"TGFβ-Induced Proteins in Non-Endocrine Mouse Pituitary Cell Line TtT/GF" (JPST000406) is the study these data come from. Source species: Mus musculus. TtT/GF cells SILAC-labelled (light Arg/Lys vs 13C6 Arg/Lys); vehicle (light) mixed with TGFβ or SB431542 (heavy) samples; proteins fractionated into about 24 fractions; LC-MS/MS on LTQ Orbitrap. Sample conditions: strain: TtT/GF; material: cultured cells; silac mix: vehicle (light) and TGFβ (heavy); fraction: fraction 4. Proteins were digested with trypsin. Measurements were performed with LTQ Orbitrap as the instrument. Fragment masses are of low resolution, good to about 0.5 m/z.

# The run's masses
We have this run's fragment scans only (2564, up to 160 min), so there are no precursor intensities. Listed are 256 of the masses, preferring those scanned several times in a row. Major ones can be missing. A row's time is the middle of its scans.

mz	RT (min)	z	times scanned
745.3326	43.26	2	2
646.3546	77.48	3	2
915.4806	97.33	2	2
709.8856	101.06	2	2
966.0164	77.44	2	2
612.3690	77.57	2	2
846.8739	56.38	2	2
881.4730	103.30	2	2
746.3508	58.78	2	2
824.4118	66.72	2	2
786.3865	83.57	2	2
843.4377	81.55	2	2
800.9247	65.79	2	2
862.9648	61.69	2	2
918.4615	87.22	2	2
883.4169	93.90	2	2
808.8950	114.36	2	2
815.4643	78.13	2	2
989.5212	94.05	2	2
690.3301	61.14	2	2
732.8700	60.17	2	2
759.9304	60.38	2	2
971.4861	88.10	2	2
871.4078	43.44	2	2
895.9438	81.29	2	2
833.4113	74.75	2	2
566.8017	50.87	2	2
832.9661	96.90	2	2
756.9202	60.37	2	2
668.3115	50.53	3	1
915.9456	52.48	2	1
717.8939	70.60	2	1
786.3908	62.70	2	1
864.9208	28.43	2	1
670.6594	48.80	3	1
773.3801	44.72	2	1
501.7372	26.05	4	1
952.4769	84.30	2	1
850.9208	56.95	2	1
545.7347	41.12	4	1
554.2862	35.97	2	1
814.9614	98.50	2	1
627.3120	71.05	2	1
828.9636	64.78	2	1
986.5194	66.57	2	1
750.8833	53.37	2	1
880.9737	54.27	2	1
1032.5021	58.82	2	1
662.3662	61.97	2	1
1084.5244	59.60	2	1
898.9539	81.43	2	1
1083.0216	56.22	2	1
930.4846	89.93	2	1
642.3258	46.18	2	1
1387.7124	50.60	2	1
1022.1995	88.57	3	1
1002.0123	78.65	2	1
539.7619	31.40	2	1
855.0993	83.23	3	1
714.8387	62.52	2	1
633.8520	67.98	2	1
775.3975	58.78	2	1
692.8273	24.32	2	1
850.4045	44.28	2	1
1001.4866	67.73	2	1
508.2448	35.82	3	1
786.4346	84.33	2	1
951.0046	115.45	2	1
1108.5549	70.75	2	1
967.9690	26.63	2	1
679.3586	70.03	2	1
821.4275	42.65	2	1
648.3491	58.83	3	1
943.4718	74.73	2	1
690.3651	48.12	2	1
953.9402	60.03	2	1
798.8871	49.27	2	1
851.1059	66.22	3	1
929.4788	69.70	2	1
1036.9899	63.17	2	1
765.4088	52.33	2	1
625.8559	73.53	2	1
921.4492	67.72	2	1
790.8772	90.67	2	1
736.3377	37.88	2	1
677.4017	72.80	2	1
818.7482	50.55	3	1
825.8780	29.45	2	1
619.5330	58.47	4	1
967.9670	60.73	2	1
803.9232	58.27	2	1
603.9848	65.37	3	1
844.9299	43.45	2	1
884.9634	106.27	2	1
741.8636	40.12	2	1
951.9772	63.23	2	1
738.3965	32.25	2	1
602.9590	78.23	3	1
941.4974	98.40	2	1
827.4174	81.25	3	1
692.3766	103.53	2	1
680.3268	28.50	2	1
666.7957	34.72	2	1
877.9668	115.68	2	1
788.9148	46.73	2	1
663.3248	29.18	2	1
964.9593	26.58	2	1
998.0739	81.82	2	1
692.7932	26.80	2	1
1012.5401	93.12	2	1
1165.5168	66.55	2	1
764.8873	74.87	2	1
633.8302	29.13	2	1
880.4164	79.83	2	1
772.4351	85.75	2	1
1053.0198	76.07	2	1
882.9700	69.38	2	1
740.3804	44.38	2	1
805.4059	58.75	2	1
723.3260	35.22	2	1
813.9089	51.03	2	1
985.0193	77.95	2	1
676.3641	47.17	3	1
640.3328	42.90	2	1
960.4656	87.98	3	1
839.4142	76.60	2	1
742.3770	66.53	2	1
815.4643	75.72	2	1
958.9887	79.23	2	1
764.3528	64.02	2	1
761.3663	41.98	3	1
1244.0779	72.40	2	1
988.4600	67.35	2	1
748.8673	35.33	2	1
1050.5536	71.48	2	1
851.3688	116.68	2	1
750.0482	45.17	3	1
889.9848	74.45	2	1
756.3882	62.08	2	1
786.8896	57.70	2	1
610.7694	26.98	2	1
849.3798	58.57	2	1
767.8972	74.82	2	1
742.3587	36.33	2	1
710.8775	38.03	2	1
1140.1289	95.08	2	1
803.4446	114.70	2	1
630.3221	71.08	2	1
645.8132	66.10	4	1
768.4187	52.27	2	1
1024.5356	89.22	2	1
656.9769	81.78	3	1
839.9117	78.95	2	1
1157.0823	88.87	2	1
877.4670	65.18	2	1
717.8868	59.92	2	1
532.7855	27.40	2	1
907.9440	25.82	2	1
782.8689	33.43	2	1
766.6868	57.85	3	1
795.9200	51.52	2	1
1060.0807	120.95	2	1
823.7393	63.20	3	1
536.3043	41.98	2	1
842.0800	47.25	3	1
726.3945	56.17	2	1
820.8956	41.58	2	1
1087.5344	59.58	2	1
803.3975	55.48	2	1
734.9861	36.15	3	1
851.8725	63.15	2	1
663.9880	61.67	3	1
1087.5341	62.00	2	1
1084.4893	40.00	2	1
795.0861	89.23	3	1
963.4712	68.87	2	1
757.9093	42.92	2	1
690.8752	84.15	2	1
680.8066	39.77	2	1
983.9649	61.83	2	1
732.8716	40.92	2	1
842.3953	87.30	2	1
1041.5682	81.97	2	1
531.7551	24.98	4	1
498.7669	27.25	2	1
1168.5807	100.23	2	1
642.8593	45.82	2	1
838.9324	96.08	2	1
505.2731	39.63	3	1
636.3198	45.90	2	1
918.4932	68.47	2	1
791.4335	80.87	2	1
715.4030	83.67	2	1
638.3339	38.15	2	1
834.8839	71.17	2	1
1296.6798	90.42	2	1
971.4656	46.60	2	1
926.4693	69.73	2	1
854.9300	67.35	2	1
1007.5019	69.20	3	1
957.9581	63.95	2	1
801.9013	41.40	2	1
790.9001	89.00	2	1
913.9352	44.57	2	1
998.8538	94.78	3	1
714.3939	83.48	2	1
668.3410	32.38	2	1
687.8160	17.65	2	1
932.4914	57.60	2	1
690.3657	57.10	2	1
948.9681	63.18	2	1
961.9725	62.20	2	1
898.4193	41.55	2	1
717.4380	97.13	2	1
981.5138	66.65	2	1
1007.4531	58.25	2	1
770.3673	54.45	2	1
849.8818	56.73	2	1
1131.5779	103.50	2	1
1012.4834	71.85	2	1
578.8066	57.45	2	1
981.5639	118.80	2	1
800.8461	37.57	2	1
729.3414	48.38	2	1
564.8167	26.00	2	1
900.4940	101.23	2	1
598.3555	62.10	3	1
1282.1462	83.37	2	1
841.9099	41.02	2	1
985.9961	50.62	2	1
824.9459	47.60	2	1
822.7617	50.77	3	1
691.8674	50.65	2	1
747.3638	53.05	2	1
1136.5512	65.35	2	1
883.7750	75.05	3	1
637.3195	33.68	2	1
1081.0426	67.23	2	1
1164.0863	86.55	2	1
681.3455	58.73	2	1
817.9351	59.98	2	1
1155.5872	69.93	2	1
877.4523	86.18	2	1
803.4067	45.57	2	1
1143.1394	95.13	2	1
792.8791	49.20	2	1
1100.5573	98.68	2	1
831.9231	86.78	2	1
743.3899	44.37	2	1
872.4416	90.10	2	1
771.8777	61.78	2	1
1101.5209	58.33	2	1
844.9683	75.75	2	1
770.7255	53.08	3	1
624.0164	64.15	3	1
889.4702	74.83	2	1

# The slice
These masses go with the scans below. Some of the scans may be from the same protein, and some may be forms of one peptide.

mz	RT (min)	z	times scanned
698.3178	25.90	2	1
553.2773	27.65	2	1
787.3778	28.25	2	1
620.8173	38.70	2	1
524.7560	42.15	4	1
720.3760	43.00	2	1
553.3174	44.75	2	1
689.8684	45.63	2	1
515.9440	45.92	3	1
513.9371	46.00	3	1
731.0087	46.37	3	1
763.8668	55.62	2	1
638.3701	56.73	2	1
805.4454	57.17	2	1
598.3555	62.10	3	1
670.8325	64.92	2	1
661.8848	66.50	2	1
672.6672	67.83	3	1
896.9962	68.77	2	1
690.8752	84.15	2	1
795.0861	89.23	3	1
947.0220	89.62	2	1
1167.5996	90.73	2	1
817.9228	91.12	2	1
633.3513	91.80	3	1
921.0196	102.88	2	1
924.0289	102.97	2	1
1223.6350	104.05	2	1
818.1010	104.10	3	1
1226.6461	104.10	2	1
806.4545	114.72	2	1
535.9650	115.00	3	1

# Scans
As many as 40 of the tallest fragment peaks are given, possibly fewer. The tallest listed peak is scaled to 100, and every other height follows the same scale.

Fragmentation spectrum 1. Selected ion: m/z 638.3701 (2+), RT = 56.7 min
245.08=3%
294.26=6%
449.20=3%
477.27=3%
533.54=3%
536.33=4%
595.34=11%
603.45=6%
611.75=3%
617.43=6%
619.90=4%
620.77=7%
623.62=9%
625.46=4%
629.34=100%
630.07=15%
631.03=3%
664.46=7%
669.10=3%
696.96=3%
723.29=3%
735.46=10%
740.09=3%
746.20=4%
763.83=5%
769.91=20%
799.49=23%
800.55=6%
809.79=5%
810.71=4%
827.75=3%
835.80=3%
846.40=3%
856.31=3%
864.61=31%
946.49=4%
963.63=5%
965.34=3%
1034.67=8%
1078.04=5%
Top hit: QIAVEAQEILR(+6)
Estimated confidence: very high, 99%
Competing matches: none close
Matched peaks:
629.34  prec-H2O++
864.61  y7
595.34  b6-NH3
735.46  y6
1034.67  y9
664.46  y5
294.26  y2
963.63  y8
536.33  y4
946.49  y8-NH3

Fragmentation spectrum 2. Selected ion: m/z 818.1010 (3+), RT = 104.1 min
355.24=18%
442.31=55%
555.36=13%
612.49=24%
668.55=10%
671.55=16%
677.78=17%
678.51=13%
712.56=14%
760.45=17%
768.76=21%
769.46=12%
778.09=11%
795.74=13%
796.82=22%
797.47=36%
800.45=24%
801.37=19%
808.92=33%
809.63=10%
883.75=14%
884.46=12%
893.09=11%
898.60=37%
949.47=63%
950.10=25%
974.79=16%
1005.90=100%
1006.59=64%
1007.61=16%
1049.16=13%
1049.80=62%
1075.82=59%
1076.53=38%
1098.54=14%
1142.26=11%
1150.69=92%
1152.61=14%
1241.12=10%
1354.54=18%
Top hit: LGPSQSTPTGESVISITELISAMK(+6)
Estimated confidence: high, 90%
Competing matches: none close
Matched peaks:
1005.90  b20++
1150.69  b23++
949.47  b19++
1049.80  y20++ or b21++
442.31  y4
898.60  y8
797.47  y7
612.49  b13-H2O++
355.24  y3 or b4
677.78  b14++
1098.54  y10
712.56  b15-H2O++
555.36  y5
893.09  b18++
778.09  b16++
668.55  y6

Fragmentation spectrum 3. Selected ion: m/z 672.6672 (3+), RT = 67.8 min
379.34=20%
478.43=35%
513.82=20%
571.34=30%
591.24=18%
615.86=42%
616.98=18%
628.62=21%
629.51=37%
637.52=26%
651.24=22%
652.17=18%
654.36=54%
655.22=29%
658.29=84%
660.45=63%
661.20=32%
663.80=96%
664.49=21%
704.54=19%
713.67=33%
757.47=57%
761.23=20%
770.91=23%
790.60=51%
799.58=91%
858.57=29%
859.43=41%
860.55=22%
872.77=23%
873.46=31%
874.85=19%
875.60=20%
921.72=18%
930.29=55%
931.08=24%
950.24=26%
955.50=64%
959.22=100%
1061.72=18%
Top hit: VGDFGDAVNWPTPGEIAHK(+6)
Estimated confidence: very high, 99%
Competing matches: none close
Matched peaks:
959.22  y18++
799.58  y15++
955.50  y9
660.45  y6
757.47  y7
930.29  y17++
478.43  y9++
713.67  y13++
858.57  y8
950.24  y18-H2O++
770.91  y14++
628.62  y11++
379.34  y7++
761.23  b8
875.60  b9
704.54  y13-H2O++
921.72  y17-H2O++
591.24  b6

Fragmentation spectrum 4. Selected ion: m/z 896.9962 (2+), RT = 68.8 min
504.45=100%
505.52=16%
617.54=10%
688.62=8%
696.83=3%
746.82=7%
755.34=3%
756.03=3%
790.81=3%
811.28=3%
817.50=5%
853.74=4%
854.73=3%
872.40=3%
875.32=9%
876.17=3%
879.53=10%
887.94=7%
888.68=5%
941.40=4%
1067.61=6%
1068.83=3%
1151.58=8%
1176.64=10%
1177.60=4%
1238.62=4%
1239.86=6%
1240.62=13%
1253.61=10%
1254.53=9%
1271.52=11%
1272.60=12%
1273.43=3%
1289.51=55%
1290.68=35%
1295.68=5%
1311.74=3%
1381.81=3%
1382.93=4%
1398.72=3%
Top hit: VLAQQGEYSEAIPILR(+6)
Estimated confidence: very high, 99%
Competing matches: none close
Matched peaks:
504.45  y4
1289.51  b12
1290.68  b12 isotope
505.52  y4 isotope
1272.60  b12-NH3
1271.52  b12-H2O
1176.64  b11
1253.61  y11
617.54  y5
1254.53  y11 isotope
688.62  y6
1067.61  y9
817.50  y7
1177.60  b11 isotope
1273.43  b12-NH3 isotope
1381.81  y12
872.40  b8-NH3

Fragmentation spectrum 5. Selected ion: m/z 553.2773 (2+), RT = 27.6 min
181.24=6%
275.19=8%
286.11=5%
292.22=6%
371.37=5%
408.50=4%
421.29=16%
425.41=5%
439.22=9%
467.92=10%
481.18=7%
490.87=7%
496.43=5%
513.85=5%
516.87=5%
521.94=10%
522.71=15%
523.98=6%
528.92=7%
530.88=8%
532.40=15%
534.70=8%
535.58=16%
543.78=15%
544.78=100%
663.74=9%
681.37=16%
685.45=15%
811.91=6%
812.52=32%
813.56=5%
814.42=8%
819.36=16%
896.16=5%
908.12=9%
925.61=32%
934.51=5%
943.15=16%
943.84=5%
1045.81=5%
Top hit: R(+6)EEEMMIR(+6)
Estimated confidence: very high, 99%
Competing matches: none close
Matched peaks:
925.61  b7
812.52  b6
421.29  b3
681.37  b5
685.45  y5
532.40  b4-H2O
814.42  y6
275.19  b2-NH3
292.22  b2
181.24  y1
425.41  y3
813.56  b6 isotope

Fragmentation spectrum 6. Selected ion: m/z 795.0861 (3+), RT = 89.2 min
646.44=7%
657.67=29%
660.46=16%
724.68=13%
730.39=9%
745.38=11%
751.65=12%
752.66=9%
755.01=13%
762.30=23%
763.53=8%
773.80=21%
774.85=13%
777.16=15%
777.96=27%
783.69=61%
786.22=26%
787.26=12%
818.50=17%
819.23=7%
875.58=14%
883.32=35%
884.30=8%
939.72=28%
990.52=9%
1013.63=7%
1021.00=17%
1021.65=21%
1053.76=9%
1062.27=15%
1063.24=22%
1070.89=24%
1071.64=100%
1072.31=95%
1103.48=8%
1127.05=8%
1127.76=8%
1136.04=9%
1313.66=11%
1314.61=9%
Top hit: IQTYLESTK(+6)PIIDLYEEMGK(+6)
Estimated confidence: very high, 99%
Competing matches: none close
Matched peaks:
1071.64  y18++
883.32  y15++
657.67  y11++
939.72  y16++
1070.89  b9
762.30  y6
818.50  y14++ or b7-NH3
1021.00  y17++
875.58  y7
755.01  b13++
724.68  y12++
745.38  y6-NH3
1313.66  y11
1314.61  y11 isotope
1136.04  y19++
1053.76  b9-NH3
990.52  y8
730.39  b6-H2O
1103.48  y9

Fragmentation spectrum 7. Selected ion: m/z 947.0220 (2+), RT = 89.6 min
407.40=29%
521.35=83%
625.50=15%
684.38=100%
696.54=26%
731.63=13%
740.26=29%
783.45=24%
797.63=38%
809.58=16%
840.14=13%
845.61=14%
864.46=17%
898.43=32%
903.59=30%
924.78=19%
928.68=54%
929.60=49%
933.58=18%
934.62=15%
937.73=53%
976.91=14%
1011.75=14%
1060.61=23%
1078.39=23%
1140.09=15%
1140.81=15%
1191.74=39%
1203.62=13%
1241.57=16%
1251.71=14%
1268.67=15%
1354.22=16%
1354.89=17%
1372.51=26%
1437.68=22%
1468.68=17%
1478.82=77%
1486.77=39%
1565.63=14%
Top hit: ITISPLQELTLYNPER(+6)
Estimated confidence: very high, 99%
Competing matches: none close
Matched peaks:
684.38  y5
521.35  y4
1478.82  y12
937.73  prec-H2O++
1191.74  b11-H2O
1486.77  b13
797.63  y6
898.43  y7
740.26  y12++
407.40  y3
783.45  y13++
864.46  b8-H2O
1354.89  b12-H2O
625.50  b6
1268.67  y10
1140.81  y9
1011.75  y8
1565.63  y13 or b14-H2O
1251.71  y10-NH3
840.14  y14++

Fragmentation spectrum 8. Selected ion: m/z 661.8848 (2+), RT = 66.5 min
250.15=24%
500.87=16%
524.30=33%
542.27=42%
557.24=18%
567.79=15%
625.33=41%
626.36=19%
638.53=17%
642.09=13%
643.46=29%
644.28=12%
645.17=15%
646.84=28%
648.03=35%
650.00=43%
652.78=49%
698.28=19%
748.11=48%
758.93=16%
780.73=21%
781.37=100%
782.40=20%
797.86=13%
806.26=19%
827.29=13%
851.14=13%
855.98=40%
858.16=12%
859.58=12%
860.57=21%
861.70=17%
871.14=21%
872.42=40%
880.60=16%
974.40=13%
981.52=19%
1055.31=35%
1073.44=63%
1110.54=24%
Top hit: VLETVGVFEVPK(+6)
Estimated confidence: very high, 99%
Competing matches: none close
Matched peaks:
781.37  y7
1073.44  b10
652.78  prec-H2O++
542.27  b5
625.33  y5
524.30  b5-H2O
250.15  y2
1110.54  y10
782.40  y7 isotope
698.28  b7
981.52  y9
626.36  y5 isotope
880.60  y8
974.40  b9

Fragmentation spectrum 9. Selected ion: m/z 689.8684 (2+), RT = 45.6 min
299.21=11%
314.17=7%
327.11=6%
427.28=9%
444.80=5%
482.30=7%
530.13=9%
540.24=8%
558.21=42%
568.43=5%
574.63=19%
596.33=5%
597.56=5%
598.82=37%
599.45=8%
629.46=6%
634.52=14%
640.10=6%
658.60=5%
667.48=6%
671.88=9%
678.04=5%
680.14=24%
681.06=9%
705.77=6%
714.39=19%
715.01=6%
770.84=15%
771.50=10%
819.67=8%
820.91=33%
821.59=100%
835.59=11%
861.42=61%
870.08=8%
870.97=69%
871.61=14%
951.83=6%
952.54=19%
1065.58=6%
Top hit: IAELMPGASGAEVK(+6)
Estimated confidence: very high, 99%
Competing matches: none close
Matched peaks:
821.59  y9
558.21  b5
952.54  y10
427.28  b4
530.13  a5
540.24  b5-H2O
314.17  b3
1065.58  y11
667.48  y7
596.33  y6

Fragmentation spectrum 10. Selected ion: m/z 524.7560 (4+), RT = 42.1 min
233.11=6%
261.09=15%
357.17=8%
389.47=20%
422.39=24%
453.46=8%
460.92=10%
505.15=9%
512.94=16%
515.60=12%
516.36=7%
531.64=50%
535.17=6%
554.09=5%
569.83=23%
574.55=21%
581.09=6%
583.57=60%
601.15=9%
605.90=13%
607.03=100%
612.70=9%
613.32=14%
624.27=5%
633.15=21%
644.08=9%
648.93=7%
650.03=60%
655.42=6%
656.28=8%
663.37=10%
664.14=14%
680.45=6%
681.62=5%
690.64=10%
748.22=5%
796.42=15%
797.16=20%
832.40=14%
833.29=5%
Top hit: MEEDPDDVPHGHITSLAVK(+6)
Estimated confidence: very high, 99%
Competing matches: none close
Matched peaks:
583.57  y11++ or b10++
531.64  y15+++
422.39  y12+++
569.83  y16+++
633.15  y12++
389.47  y11+++
261.09  b2
796.42  y15++
832.40  b7
460.92  y13+++
690.64  y13++
612.70  y17+++
505.15  b4
357.17  y10+++
233.11  a2
680.45  b12++
535.17  y10++
833.29  b7 isotope
748.22  y14++

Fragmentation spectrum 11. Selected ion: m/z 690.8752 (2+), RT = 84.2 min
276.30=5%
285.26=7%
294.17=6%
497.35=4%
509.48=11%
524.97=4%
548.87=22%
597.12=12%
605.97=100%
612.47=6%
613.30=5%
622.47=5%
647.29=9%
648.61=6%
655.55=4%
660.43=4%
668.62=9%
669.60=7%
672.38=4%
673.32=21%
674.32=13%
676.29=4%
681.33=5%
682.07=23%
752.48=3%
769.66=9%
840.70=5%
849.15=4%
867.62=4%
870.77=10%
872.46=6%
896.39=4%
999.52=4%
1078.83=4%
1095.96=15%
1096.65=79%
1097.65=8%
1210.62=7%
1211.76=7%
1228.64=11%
Top hit: GINPETFLNEIK(+6)
Estimated confidence: very high, 99%
Competing matches: none close
Matched peaks:
605.97  y10++
1096.65  y9
682.07  prec-H2O++
548.87  y9++
597.12  y10-H2O++
1228.64  b11
509.48  y4
870.77  y7
769.66  y6
285.26  b3
612.47  b6
872.46  b8
622.47  y5
999.52  y8
1078.83  y9-H2O
752.48  y6-NH3

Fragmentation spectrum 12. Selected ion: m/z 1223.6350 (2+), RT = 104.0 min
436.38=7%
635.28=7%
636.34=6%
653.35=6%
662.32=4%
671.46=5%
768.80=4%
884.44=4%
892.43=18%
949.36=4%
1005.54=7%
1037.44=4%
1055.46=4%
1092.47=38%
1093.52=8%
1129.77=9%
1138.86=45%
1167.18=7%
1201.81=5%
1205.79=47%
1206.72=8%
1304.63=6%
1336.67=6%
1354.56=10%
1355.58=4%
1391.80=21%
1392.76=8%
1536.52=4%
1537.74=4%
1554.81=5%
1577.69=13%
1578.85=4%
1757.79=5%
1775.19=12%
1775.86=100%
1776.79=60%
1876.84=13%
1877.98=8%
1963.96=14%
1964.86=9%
Against scan 2, this peptide measures about 6.03 Da lighter. Moved by the same mass: that scan's y4 to 436.38, y6 to 662.32, y8 to 892.43, y10 to 1092.47.
Top hit: LGPSQSTPTGESVISITELISAMK
Estimated confidence: very high, 99%
Competing matches: none close
Matched peaks:
1775.86  y17
1776.79  y17 isotope
1205.79  y11
1138.86  y22++
1092.47  y10
1391.80  y13
892.43  y8
1963.96  y19
1876.84  y18
1577.69  y15
1354.56  b14
1129.77  y22-H2O++
1964.86  y19 isotope
1093.52  y10 isotope
1206.72  y11 isotope
1877.98  y18 isotope
1392.76  y13 isotope
1005.54  y9
436.38  y4
1167.18  y23++
1336.67  b14-H2O
1304.63  y12
653.35  b7-H2O
671.46  b7
1757.79  y17-H2O
1554.81  b16
1055.46  b11
1355.58  b14 isotope
1578.85  y15 isotope
1037.44  b11-H2O
1536.52  b16-H2O
662.32  y6

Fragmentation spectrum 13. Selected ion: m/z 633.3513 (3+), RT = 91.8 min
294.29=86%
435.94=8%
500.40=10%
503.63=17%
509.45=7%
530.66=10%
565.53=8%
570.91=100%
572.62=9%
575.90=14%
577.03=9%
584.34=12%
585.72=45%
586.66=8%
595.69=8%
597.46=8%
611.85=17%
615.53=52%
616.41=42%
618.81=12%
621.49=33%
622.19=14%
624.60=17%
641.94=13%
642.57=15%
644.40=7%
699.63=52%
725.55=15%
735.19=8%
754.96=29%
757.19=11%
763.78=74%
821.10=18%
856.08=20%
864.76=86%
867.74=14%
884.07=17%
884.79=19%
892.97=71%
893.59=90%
Top hit: IGSDQDLGIELLNVLHR(+6)
Estimated confidence: very high, 99%
Competing matches: none close
Matched peaks:
864.76  y15++
763.78  y13++
892.97  y16++
699.63  y12++
585.72  y10++
821.10  y14++
884.07  y16-H2O++
725.55  b14-H2O++
641.94  y11++
618.81  b12-H2O++
500.40  y8++
435.94  y7++
644.40  y5
509.45  y13+++

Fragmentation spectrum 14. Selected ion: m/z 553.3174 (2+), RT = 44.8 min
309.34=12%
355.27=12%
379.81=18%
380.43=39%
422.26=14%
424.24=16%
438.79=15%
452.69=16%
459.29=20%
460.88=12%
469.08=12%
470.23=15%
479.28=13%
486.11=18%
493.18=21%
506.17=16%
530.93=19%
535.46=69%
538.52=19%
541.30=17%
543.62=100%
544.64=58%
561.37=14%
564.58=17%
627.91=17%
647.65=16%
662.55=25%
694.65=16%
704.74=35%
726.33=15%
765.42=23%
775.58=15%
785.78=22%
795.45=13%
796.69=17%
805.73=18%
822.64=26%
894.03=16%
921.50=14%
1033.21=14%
Top hit: ALVEEALAQR(+6)
Estimated confidence: very high, 99%
Competing matches: none close
Matched peaks:
380.43  y3
822.64  y7
564.58  y5
921.50  y8
309.34  y2

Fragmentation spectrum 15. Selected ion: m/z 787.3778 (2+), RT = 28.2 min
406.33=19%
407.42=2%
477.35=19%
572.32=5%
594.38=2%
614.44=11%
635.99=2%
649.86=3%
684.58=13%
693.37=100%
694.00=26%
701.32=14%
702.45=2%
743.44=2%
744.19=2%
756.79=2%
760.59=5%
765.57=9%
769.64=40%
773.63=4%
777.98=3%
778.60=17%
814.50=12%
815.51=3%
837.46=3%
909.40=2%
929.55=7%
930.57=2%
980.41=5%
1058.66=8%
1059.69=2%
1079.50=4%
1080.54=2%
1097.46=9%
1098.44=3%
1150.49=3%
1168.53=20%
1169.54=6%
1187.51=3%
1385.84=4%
Top hit: STPTEEDLSHAPQR(+6)
Estimated confidence: very high, 99%
Competing matches: none close
Matched peaks:
693.37  y12++
1168.53  b11
406.33  y3
477.35  y4
778.60  prec-H2O++
701.32  y6
684.58  y12-H2O++ or y6-NH3
814.50  y7
614.44  y5
1097.46  b10
1058.66  y9
929.55  y8
760.59  b7
1079.50  b10-H2O
1385.84  y12
1150.49  b11-H2O
1187.51  y10
1098.44  b10 isotope
815.51  y7 isotope
702.45  y6 isotope
744.19  y13++
1059.69  y9 isotope
594.38  y10++
930.57  y8 isotope
407.42  y3 isotope

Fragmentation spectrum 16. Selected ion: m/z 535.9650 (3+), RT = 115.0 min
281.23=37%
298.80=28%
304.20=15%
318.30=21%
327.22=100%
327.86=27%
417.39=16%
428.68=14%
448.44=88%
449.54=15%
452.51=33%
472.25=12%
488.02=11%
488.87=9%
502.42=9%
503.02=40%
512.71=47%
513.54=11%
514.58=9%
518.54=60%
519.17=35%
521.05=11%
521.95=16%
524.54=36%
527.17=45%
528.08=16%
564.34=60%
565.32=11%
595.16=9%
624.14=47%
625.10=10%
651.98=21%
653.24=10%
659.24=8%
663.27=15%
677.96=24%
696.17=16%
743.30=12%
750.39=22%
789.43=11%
Top hit: SSELAAALLSVFLER
Estimated confidence: very high, 99%
Competing matches: none close
Matched peaks:
564.34  y4
524.54  y9++
750.39  y6
651.98  y12++ or b13++
417.39  y3 or b4
521.95  b11++
304.20  y2 or b3
663.27  y5
428.68  b9++
743.30  b8
472.25  b10++
565.32  y4 isotope

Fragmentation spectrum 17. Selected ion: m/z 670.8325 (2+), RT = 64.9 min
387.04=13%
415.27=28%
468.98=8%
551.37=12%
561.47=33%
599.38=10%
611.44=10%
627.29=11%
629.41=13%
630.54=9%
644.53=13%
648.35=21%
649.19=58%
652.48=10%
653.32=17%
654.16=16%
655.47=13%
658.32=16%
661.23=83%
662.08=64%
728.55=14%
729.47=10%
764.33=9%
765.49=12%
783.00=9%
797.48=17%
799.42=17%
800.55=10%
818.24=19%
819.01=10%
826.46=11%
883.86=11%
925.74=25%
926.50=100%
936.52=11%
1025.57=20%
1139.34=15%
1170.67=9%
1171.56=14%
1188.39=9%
Top hit: SNNVEMDWVLK(+6)
Estimated confidence: very high, 99%
Competing matches: none close
Matched peaks:
926.50  y7
561.47  y9-H2O++
415.27  b4
1025.57  y8
797.48  y6
658.32  b6-NH3
1171.56  b10-NH3
551.37  y4
627.29  y10++

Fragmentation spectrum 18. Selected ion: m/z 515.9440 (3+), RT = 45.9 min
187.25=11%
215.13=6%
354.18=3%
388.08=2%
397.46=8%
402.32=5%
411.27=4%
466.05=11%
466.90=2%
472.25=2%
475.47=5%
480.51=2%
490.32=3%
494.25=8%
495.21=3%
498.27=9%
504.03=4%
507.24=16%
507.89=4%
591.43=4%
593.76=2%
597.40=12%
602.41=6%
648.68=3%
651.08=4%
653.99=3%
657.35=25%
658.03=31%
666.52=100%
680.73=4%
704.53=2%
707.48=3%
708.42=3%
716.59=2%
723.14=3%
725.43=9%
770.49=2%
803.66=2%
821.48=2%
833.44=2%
Top hit: TIQDHLLQVEESK(+6)
Estimated confidence: very high, 99%
Competing matches: none close
Matched peaks:
666.52  y11++
657.35  y11-H2O++
597.40  y5
187.25  a2
725.43  y6
498.27  y4
215.13  b2
602.41  y10++
475.47  b8++
653.99  b11++
723.14  y12++
821.48  b7

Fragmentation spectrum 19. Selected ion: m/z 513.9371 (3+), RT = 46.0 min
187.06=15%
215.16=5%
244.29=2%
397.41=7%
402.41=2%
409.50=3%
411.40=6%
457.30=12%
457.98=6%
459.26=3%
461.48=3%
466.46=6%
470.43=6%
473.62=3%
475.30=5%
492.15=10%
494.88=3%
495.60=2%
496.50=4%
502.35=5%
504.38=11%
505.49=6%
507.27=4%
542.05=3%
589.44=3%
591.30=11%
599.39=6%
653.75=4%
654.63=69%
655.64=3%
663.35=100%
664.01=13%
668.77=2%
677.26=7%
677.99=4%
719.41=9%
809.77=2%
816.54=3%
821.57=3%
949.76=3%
Relative to scan 18, the neutral mass is about 6.02 Da lighter. Recurring here: that scan's b2, b7 and b11++. Shifted by that mass, divided by the ion's charge: scan 18's y4 to 492.15, y5 to 591.30, y6 to 719.41, y10++ to 599.39, y11++ to 663.35.
Top hit: TIQDHLLQVEESK
Estimated confidence: very high, 99%
Competing matches: none close
Matched peaks:
663.35  y11++
187.06  a2
591.30  y5
492.15  y4
719.41  y6
599.39  y10++
411.40  b7++
215.16  b2
653.75  b11++
821.57  b7
589.44  b10++

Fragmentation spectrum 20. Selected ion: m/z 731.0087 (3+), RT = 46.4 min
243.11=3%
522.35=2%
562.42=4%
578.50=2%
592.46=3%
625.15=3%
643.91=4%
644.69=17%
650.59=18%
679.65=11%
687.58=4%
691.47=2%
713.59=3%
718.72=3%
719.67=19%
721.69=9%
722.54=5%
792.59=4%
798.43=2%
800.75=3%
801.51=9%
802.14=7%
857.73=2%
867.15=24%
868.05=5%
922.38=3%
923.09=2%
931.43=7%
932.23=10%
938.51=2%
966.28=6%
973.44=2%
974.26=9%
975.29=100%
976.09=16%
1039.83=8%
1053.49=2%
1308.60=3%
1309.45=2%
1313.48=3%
Top hit: LESEMEDAYHEHQANLLR(+6)
Estimated confidence: very high, 99%
Competing matches: none close
Matched peaks:
975.29  y16++
867.15  y14++
650.59  y16+++
644.69  y16-H2O+++ or y16-NH3+++
679.65  y11++
801.51  y13++
1039.83  y17++
931.43  y15++
643.91  y10++
562.42  y9++
592.46  y5
243.11  b2

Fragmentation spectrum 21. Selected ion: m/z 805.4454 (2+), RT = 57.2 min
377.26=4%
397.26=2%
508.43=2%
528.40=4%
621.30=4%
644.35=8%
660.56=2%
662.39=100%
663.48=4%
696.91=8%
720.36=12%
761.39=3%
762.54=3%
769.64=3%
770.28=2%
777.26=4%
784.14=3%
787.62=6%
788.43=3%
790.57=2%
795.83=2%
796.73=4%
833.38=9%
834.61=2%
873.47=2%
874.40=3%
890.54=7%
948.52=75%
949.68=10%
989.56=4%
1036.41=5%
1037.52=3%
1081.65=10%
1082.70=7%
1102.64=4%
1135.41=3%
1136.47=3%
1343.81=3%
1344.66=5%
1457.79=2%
Top hit: HEQILVLDPPSDLK(+6)
Estimated confidence: very high, 99%
Competing matches: none close
Matched peaks:
662.39  y6
948.52  b8
720.36  b6
949.68  b8 isotope
833.38  b7
644.35  y6-H2O
890.54  y8
1344.66  b12
989.56  y9
777.26  y7
621.30  b5
663.48  y6 isotope
1102.64  y10
377.26  b3-H2O
1343.81  y12
1457.79  b13
508.43  b4
873.47  y8-NH3

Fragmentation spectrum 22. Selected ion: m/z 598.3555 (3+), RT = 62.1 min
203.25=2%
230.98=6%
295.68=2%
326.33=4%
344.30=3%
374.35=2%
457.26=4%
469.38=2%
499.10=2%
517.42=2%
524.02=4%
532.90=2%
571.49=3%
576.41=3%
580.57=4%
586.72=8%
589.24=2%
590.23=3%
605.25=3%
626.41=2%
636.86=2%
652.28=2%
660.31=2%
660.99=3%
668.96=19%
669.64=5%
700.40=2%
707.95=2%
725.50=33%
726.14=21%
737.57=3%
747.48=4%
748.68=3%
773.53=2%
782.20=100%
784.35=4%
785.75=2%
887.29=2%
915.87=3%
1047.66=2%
Top hit: TELLQR(+6)PGIEDVAVLK(+6)
Estimated confidence: high, 90%
Competing matches: none close
Matched peaks:
782.20  y14++
725.50  y13++
668.96  y12++
230.98  b2
457.26  b4
747.48  b6
524.02  y10++
344.30  b3
517.42  y5-H2O
203.25  a2

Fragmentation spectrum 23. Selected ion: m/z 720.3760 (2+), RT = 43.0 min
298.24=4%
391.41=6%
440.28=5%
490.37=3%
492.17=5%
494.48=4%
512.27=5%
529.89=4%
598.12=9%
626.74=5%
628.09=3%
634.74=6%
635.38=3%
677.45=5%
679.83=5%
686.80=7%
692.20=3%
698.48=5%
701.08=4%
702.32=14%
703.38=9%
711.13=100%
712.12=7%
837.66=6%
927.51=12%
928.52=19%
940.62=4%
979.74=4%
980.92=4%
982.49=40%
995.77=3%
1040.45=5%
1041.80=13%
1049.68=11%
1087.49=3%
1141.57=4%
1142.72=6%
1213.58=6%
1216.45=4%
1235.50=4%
Top hit: ILATLSENNMEAK(+6)
Estimated confidence: very high, 99%
Competing matches: none close
Matched peaks:
711.13  prec-H2O++
928.52  y8
1041.80  y9
598.12  y5
1213.58  y11
1142.72  y10
512.27  b5
494.48  b5-H2O
298.24  b3
1216.45  b11
1087.49  b10

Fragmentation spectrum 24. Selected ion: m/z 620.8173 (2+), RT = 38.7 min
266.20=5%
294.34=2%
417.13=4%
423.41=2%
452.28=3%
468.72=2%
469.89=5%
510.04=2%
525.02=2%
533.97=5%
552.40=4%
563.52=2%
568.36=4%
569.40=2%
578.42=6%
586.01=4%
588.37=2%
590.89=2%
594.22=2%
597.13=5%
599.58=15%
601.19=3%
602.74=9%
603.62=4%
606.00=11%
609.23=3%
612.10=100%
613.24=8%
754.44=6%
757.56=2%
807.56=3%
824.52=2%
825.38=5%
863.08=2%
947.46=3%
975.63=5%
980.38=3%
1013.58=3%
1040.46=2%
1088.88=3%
Top hit: QVSTAMAEEIR(+6)
Estimated confidence: very high, 99%
Competing matches: none close
Matched peaks:
612.10  prec-H2O++
754.44  y6
825.38  y7
552.40  y4
1013.58  y9
947.46  b9
807.56  y7-H2O
423.41  y3
294.34  y2

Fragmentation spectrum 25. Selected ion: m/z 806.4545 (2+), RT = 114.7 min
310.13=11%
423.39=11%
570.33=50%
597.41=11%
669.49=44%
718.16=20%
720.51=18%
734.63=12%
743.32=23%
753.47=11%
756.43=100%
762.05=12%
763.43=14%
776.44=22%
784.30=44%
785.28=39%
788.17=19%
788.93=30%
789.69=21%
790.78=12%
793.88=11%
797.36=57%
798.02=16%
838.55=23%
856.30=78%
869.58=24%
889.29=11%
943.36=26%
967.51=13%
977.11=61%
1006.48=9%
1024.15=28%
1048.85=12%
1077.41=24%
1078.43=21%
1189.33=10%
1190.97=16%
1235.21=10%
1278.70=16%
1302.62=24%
Compared with scan 16, this peptide measures about 6.02 Da heavier. Shared peaks include that scan's b8. Shifted by that mass: that scan's y4 to 570.33, y5 to 669.49, y6 to 756.43.
Top hit: SSELAAALLSVFLER(+6)
Estimated confidence: very high, 99%
Competing matches: none close
Matched peaks:
756.43  y6
856.30  b9
797.36  prec-H2O++
570.33  y4
669.49  y5
943.36  b10
1302.62  b13
869.58  y7
743.32  b8
838.55  b9-H2O
310.13  y2
423.39  y3

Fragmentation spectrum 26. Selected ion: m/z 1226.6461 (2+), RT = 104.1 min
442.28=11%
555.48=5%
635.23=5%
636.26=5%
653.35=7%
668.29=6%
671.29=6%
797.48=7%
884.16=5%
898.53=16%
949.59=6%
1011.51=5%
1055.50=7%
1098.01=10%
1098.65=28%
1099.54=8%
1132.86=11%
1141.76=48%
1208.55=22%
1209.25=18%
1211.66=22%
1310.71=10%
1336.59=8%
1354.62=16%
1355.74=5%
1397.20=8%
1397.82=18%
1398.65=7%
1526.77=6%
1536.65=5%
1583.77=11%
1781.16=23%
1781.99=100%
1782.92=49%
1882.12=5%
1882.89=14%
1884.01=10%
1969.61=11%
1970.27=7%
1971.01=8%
Same neutral mass as scan 2, in a different charge state and at about the same time. Recurring here: that scan's y4, y5, y6, y7, y8 and y10.
Top hit: LGPSQSTPTGESVISITELISAMK(+6)
Estimated confidence: very high, 99%
Competing matches: none close
Matched peaks:
1781.99  y17
1782.92  y17 isotope
1141.76  y22++
1098.65  y10
1211.66  y11
1397.82  y13
1354.62  b14
898.53  y8
1882.89  y18
442.28  y4
1132.86  y22-H2O++
1583.77  y15
1884.01  y18 isotope
1310.71  y12
1099.54  y10 isotope
1336.59  b14-H2O
653.35  b7-H2O
797.48  y7
1055.50  b11
1398.65  y13 isotope
671.29  b7
668.29  y6
1536.65  b16-H2O
555.48  y5
1011.51  y9
1355.74  b14 isotope

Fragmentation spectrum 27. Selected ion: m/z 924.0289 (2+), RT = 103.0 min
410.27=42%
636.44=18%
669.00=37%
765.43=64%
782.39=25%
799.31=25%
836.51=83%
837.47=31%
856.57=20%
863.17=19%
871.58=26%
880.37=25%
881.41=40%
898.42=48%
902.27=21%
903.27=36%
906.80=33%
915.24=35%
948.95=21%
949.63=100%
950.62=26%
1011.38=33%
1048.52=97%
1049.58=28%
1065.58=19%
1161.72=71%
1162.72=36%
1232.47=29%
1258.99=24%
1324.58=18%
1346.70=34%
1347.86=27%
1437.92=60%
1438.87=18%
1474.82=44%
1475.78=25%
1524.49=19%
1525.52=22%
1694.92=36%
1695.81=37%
Top hit: GESVQNALVLAELLSAVK(+6)
Estimated confidence: very high, 99%
Competing matches: none close
Matched peaks:
949.63  y9
1048.52  y10
836.51  y8
1161.72  y11
765.43  y7
898.42  b9
1474.82  y14
410.27  y4
881.41  b9-NH3
1695.81  b17 isotope
1162.72  y11 isotope
1694.92  b17
915.24  prec-H2O++
1346.70  y13
1011.38  b10
837.47  y8 isotope
1049.58  y10 isotope
1347.86  y13 isotope
950.62  y9 isotope
880.37  b9-H2O
1475.78  y14 isotope
799.31  b8
782.39  b8-NH3
1065.58  b11-NH3
1324.58  b13
636.44  y6

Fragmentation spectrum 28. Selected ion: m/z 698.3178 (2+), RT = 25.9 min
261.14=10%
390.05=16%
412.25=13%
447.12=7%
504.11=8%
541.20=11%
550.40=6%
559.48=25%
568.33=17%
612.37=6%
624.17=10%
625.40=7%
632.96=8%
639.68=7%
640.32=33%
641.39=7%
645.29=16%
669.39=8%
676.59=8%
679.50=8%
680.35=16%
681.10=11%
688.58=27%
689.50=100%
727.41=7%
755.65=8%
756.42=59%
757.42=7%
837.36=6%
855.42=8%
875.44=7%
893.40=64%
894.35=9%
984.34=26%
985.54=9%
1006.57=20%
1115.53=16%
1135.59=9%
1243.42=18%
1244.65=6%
Top hit: MEELHSQEMQK(+6)
Estimated confidence: very high, 99%
Competing matches: none close
Matched peaks:
689.50  prec-H2O++
893.40  y7
756.42  y6
640.32  b5
984.34  b8
559.48  y9-H2O++
1006.57  y8
1243.42  b10
568.33  y9++
390.05  b3
1115.53  b9
412.25  y3
541.20  y4
261.14  b2
1135.59  y9
894.35  y7 isotope
985.54  b8 isotope
504.11  y8++
632.96  y10++
855.42  b7
669.39  y5
447.12  y7++
875.44  y7-H2O
727.41  b6
641.39  b5 isotope
757.42  y6 isotope
612.37  a5
837.36  b7-H2O

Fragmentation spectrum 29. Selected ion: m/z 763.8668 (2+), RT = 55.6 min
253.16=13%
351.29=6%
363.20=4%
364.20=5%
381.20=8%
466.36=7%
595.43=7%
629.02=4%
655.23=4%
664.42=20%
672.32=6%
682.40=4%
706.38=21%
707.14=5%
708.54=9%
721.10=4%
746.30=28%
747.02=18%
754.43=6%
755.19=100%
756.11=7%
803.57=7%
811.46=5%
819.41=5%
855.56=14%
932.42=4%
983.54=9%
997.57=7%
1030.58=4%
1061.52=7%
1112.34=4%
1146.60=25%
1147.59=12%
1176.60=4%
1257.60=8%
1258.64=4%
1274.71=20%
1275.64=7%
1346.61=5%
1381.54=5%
Top hit: DHQYQFLEDAVR(+6)
Estimated confidence: very high, 99%
Competing matches: none close
Matched peaks:
755.19  prec-H2O++
1146.60  y9
706.38  y11++
1274.71  y10
855.56  y7
253.16  b2
1147.59  y9 isotope
983.54  y8
708.54  y6
381.20  b3
1257.60  y10-NH3
595.43  y5
1275.64  y10 isotope
466.36  y4
1061.52  b8
351.29  y3
672.32  b5
364.20  b3-NH3
819.41  b6
1346.61  b11
1258.64  y10-NH3 isotope
629.02  y10-H2O++
1176.60  b9
932.42  b7
655.23  b5-NH3
363.20  b3-H2O

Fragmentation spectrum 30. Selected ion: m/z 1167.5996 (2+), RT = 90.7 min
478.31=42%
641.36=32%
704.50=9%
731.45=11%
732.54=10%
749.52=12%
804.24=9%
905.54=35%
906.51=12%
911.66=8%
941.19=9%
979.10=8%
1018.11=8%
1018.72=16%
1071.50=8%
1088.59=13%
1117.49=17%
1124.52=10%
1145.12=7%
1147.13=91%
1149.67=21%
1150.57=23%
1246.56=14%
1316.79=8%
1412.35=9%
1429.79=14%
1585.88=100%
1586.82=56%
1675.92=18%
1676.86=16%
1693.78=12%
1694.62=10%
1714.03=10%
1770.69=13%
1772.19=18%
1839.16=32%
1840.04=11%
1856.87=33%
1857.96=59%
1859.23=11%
Top hit: TYLVSGQPLEEVITYYPPMK(+6)
Estimated confidence: very high, 99%
Competing matches: none close
Matched peaks:
1585.88  y13
1857.96  y16
1586.82  y13 isotope
478.31  y4
905.54  y7
1856.87  b16
641.36  y5
1675.92  b15-H2O
1117.49  y9
1018.72  y8
1429.79  b13
1246.56  y10
1088.59  b10
1770.69  y15
1693.78  b15
906.51  y7 isotope
749.52  b7
731.45  b7-H2O
1694.62  b15 isotope
1714.03  y14
804.24  y6
1316.79  b12
1071.50  b10-NH3
979.10  y17++

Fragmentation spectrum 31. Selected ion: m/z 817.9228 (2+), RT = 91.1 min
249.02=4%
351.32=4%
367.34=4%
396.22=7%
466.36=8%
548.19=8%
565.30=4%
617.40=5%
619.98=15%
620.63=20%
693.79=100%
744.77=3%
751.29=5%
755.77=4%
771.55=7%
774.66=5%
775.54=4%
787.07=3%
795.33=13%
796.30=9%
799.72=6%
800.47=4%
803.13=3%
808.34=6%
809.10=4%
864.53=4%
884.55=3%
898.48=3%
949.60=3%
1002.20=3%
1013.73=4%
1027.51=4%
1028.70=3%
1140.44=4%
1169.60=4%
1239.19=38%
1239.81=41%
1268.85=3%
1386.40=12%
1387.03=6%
Top hit: TFFPEEISSMVLTK(+6)
Estimated confidence: very high, 99%
Competing matches: none close
Matched peaks:
693.79  y12++
1239.81  y11
620.63  y11++
1386.40  y12
466.36  y4
396.22  b3
771.55  y7
751.29  b6
1013.73  y9
249.02  b2
1169.60  b10
367.34  y3
864.53  b7
1268.85  b11
884.55  y8

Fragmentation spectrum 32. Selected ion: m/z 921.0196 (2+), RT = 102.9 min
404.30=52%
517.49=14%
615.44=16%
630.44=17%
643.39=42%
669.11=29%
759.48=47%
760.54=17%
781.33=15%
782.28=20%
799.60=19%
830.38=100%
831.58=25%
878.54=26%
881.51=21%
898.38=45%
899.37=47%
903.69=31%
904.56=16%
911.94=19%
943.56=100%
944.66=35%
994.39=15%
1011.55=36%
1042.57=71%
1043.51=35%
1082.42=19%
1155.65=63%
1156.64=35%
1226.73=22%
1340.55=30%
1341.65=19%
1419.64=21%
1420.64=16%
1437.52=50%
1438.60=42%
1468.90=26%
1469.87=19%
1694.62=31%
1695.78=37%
Against scan 27, the neutral mass is about 6.02 Da lighter. The peaks in common include scan 27's b8, b9, b10 and b17. Moved by the same mass: scan 27's y4 to 404.30, y6 to 630.44, y7 to 759.48, y8 to 830.38, y9 to 943.56.
Top hit: GESVQNALVLAELLSAVK
Estimated confidence: very high, 99%
Competing matches: none close
Matched peaks:
943.56  y9
830.38  y8
1042.57  y10
1155.65  y11
404.30  y4
1437.52  b14
759.48  y7
898.38  b9
1438.60  b14 isotope
1695.78  b17 isotope
1011.55  b10
944.66  y9 isotope
1156.64  y11 isotope
1043.51  y10 isotope
1694.62  b17
1340.55  y13
669.11  b7-NH3
1468.90  y14
831.58  y8 isotope
1226.73  y12
881.51  b9-NH3
1419.64  b14-H2O
782.28  b8-NH3
911.94  prec-H2O++
1469.87  y14 isotope
1082.42  b11
1341.65  y13 isotope
799.60  b8
760.54  y7 isotope
630.44  y6
615.44  b6
1420.64  b14-H2O isotope
781.33  b8-H2O
994.39  b10-NH3
517.49  y5

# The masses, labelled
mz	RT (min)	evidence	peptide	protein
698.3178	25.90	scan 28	MEELHSQEMQK(+6)	Sfpq
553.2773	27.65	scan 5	R(+6)EEEMMIR(+6)	Sfpq
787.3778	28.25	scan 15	STPTEEDLSHAPQR(+6)	Itga11
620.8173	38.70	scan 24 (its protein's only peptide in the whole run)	QVSTAMAEEIR(+6)	Mfn2 (rests on one peptide)
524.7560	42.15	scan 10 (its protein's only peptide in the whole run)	MEEDPDDVPHGHITSLAVK(+6)	Naa10 (or a close relative) (rests on one peptide)
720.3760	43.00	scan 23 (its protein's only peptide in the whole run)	ILATLSENNMEAK(+6)	Mrpl46 (rests on one peptide)
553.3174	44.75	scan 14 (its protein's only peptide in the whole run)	ALVEEALAQR(+6)	Myg1 (rests on one peptide)
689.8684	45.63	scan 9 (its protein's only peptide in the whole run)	IAELMPGASGAEVK(+6)	Psmc5 (rests on one peptide)
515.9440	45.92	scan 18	TIQDHLLQVEESK(+6)	Tpr
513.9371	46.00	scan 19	TIQDHLLQVEESK	Tpr
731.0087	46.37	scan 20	LESEMEDAYHEHQANLLR(+6)	Sfpq
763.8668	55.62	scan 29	DHQYQFLEDAVR(+6)	Trim28
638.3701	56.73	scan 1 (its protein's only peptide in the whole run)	QIAVEAQEILR(+6)	Flot2 (rests on one peptide)
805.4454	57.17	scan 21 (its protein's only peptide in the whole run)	HEQILVLDPPSDLK(+6)	Vapa (rests on one peptide)
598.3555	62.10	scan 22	TELLQR(+6)PGIEDVAVLK(+6)	Eea1
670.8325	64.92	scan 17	SNNVEMDWVLK(+6)	Hnrnph1
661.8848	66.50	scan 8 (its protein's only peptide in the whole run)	VLETVGVFEVPK(+6)	Poldip2 (rests on one peptide)
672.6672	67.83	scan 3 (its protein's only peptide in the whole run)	VGDFGDAVNWPTPGEIAHK(+6)	Larp1 (rests on one peptide)
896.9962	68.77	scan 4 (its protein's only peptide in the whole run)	VLAQQGEYSEAIPILR(+6)	Fkbp8 (rests on one peptide)
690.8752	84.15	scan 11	GINPETFLNEIK(+6)	Itga11
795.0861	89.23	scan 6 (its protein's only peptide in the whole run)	IQTYLESTK(+6)PIIDLYEEMGK(+6)	Cmpk1 (rests on one peptide)
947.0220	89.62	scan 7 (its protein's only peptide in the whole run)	ITISPLQELTLYNPER(+6)	Igf2bp3 (rests on one peptide)
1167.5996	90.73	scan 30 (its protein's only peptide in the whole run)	TYLVSGQPLEEVITYYPPMK(+6)	Ptges2 (rests on one peptide)
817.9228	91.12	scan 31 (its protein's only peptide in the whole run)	TFFPEEISSMVLTK(+6)	Hspa2 (rests on one peptide)
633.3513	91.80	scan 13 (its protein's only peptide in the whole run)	IGSDQDLGIELLNVLHR(+6)	Heatr5a (rests on one peptide)
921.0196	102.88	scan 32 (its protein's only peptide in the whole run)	GESVQNALVLAELLSAVK	Tmem87a (rests on one peptide)
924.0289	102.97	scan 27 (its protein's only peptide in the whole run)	GESVQNALVLAELLSAVK(+6)	Tmem87a (rests on one peptide)
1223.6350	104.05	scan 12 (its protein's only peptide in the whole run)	LGPSQSTPTGESVISITELISAMK	Letm1 (rests on one peptide)
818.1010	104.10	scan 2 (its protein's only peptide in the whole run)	LGPSQSTPTGESVISITELISAMK(+6)	Letm1 (rests on one peptide)
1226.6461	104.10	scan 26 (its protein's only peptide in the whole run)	LGPSQSTPTGESVISITELISAMK(+6)	Letm1 (rests on one peptide)
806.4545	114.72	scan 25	SSELAAALLSVFLER(+6)	Esyt1
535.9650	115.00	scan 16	SSELAAALLSVFLER	Esyt1

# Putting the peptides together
- Scans 5, 20 and 28: 3 peptides of Splicing factor, proline- and glutamine-rich (Sfpq, Q8VIJ6). These scans cover residues 511-528, 541-551 and 566-573 of its 699 residues.
- Scans 11 and 15: 2 peptides of Integrin alpha-11 (Itga11, P61622). These scans cover residues 307-318 and 1045-1058 of its 1188 residues.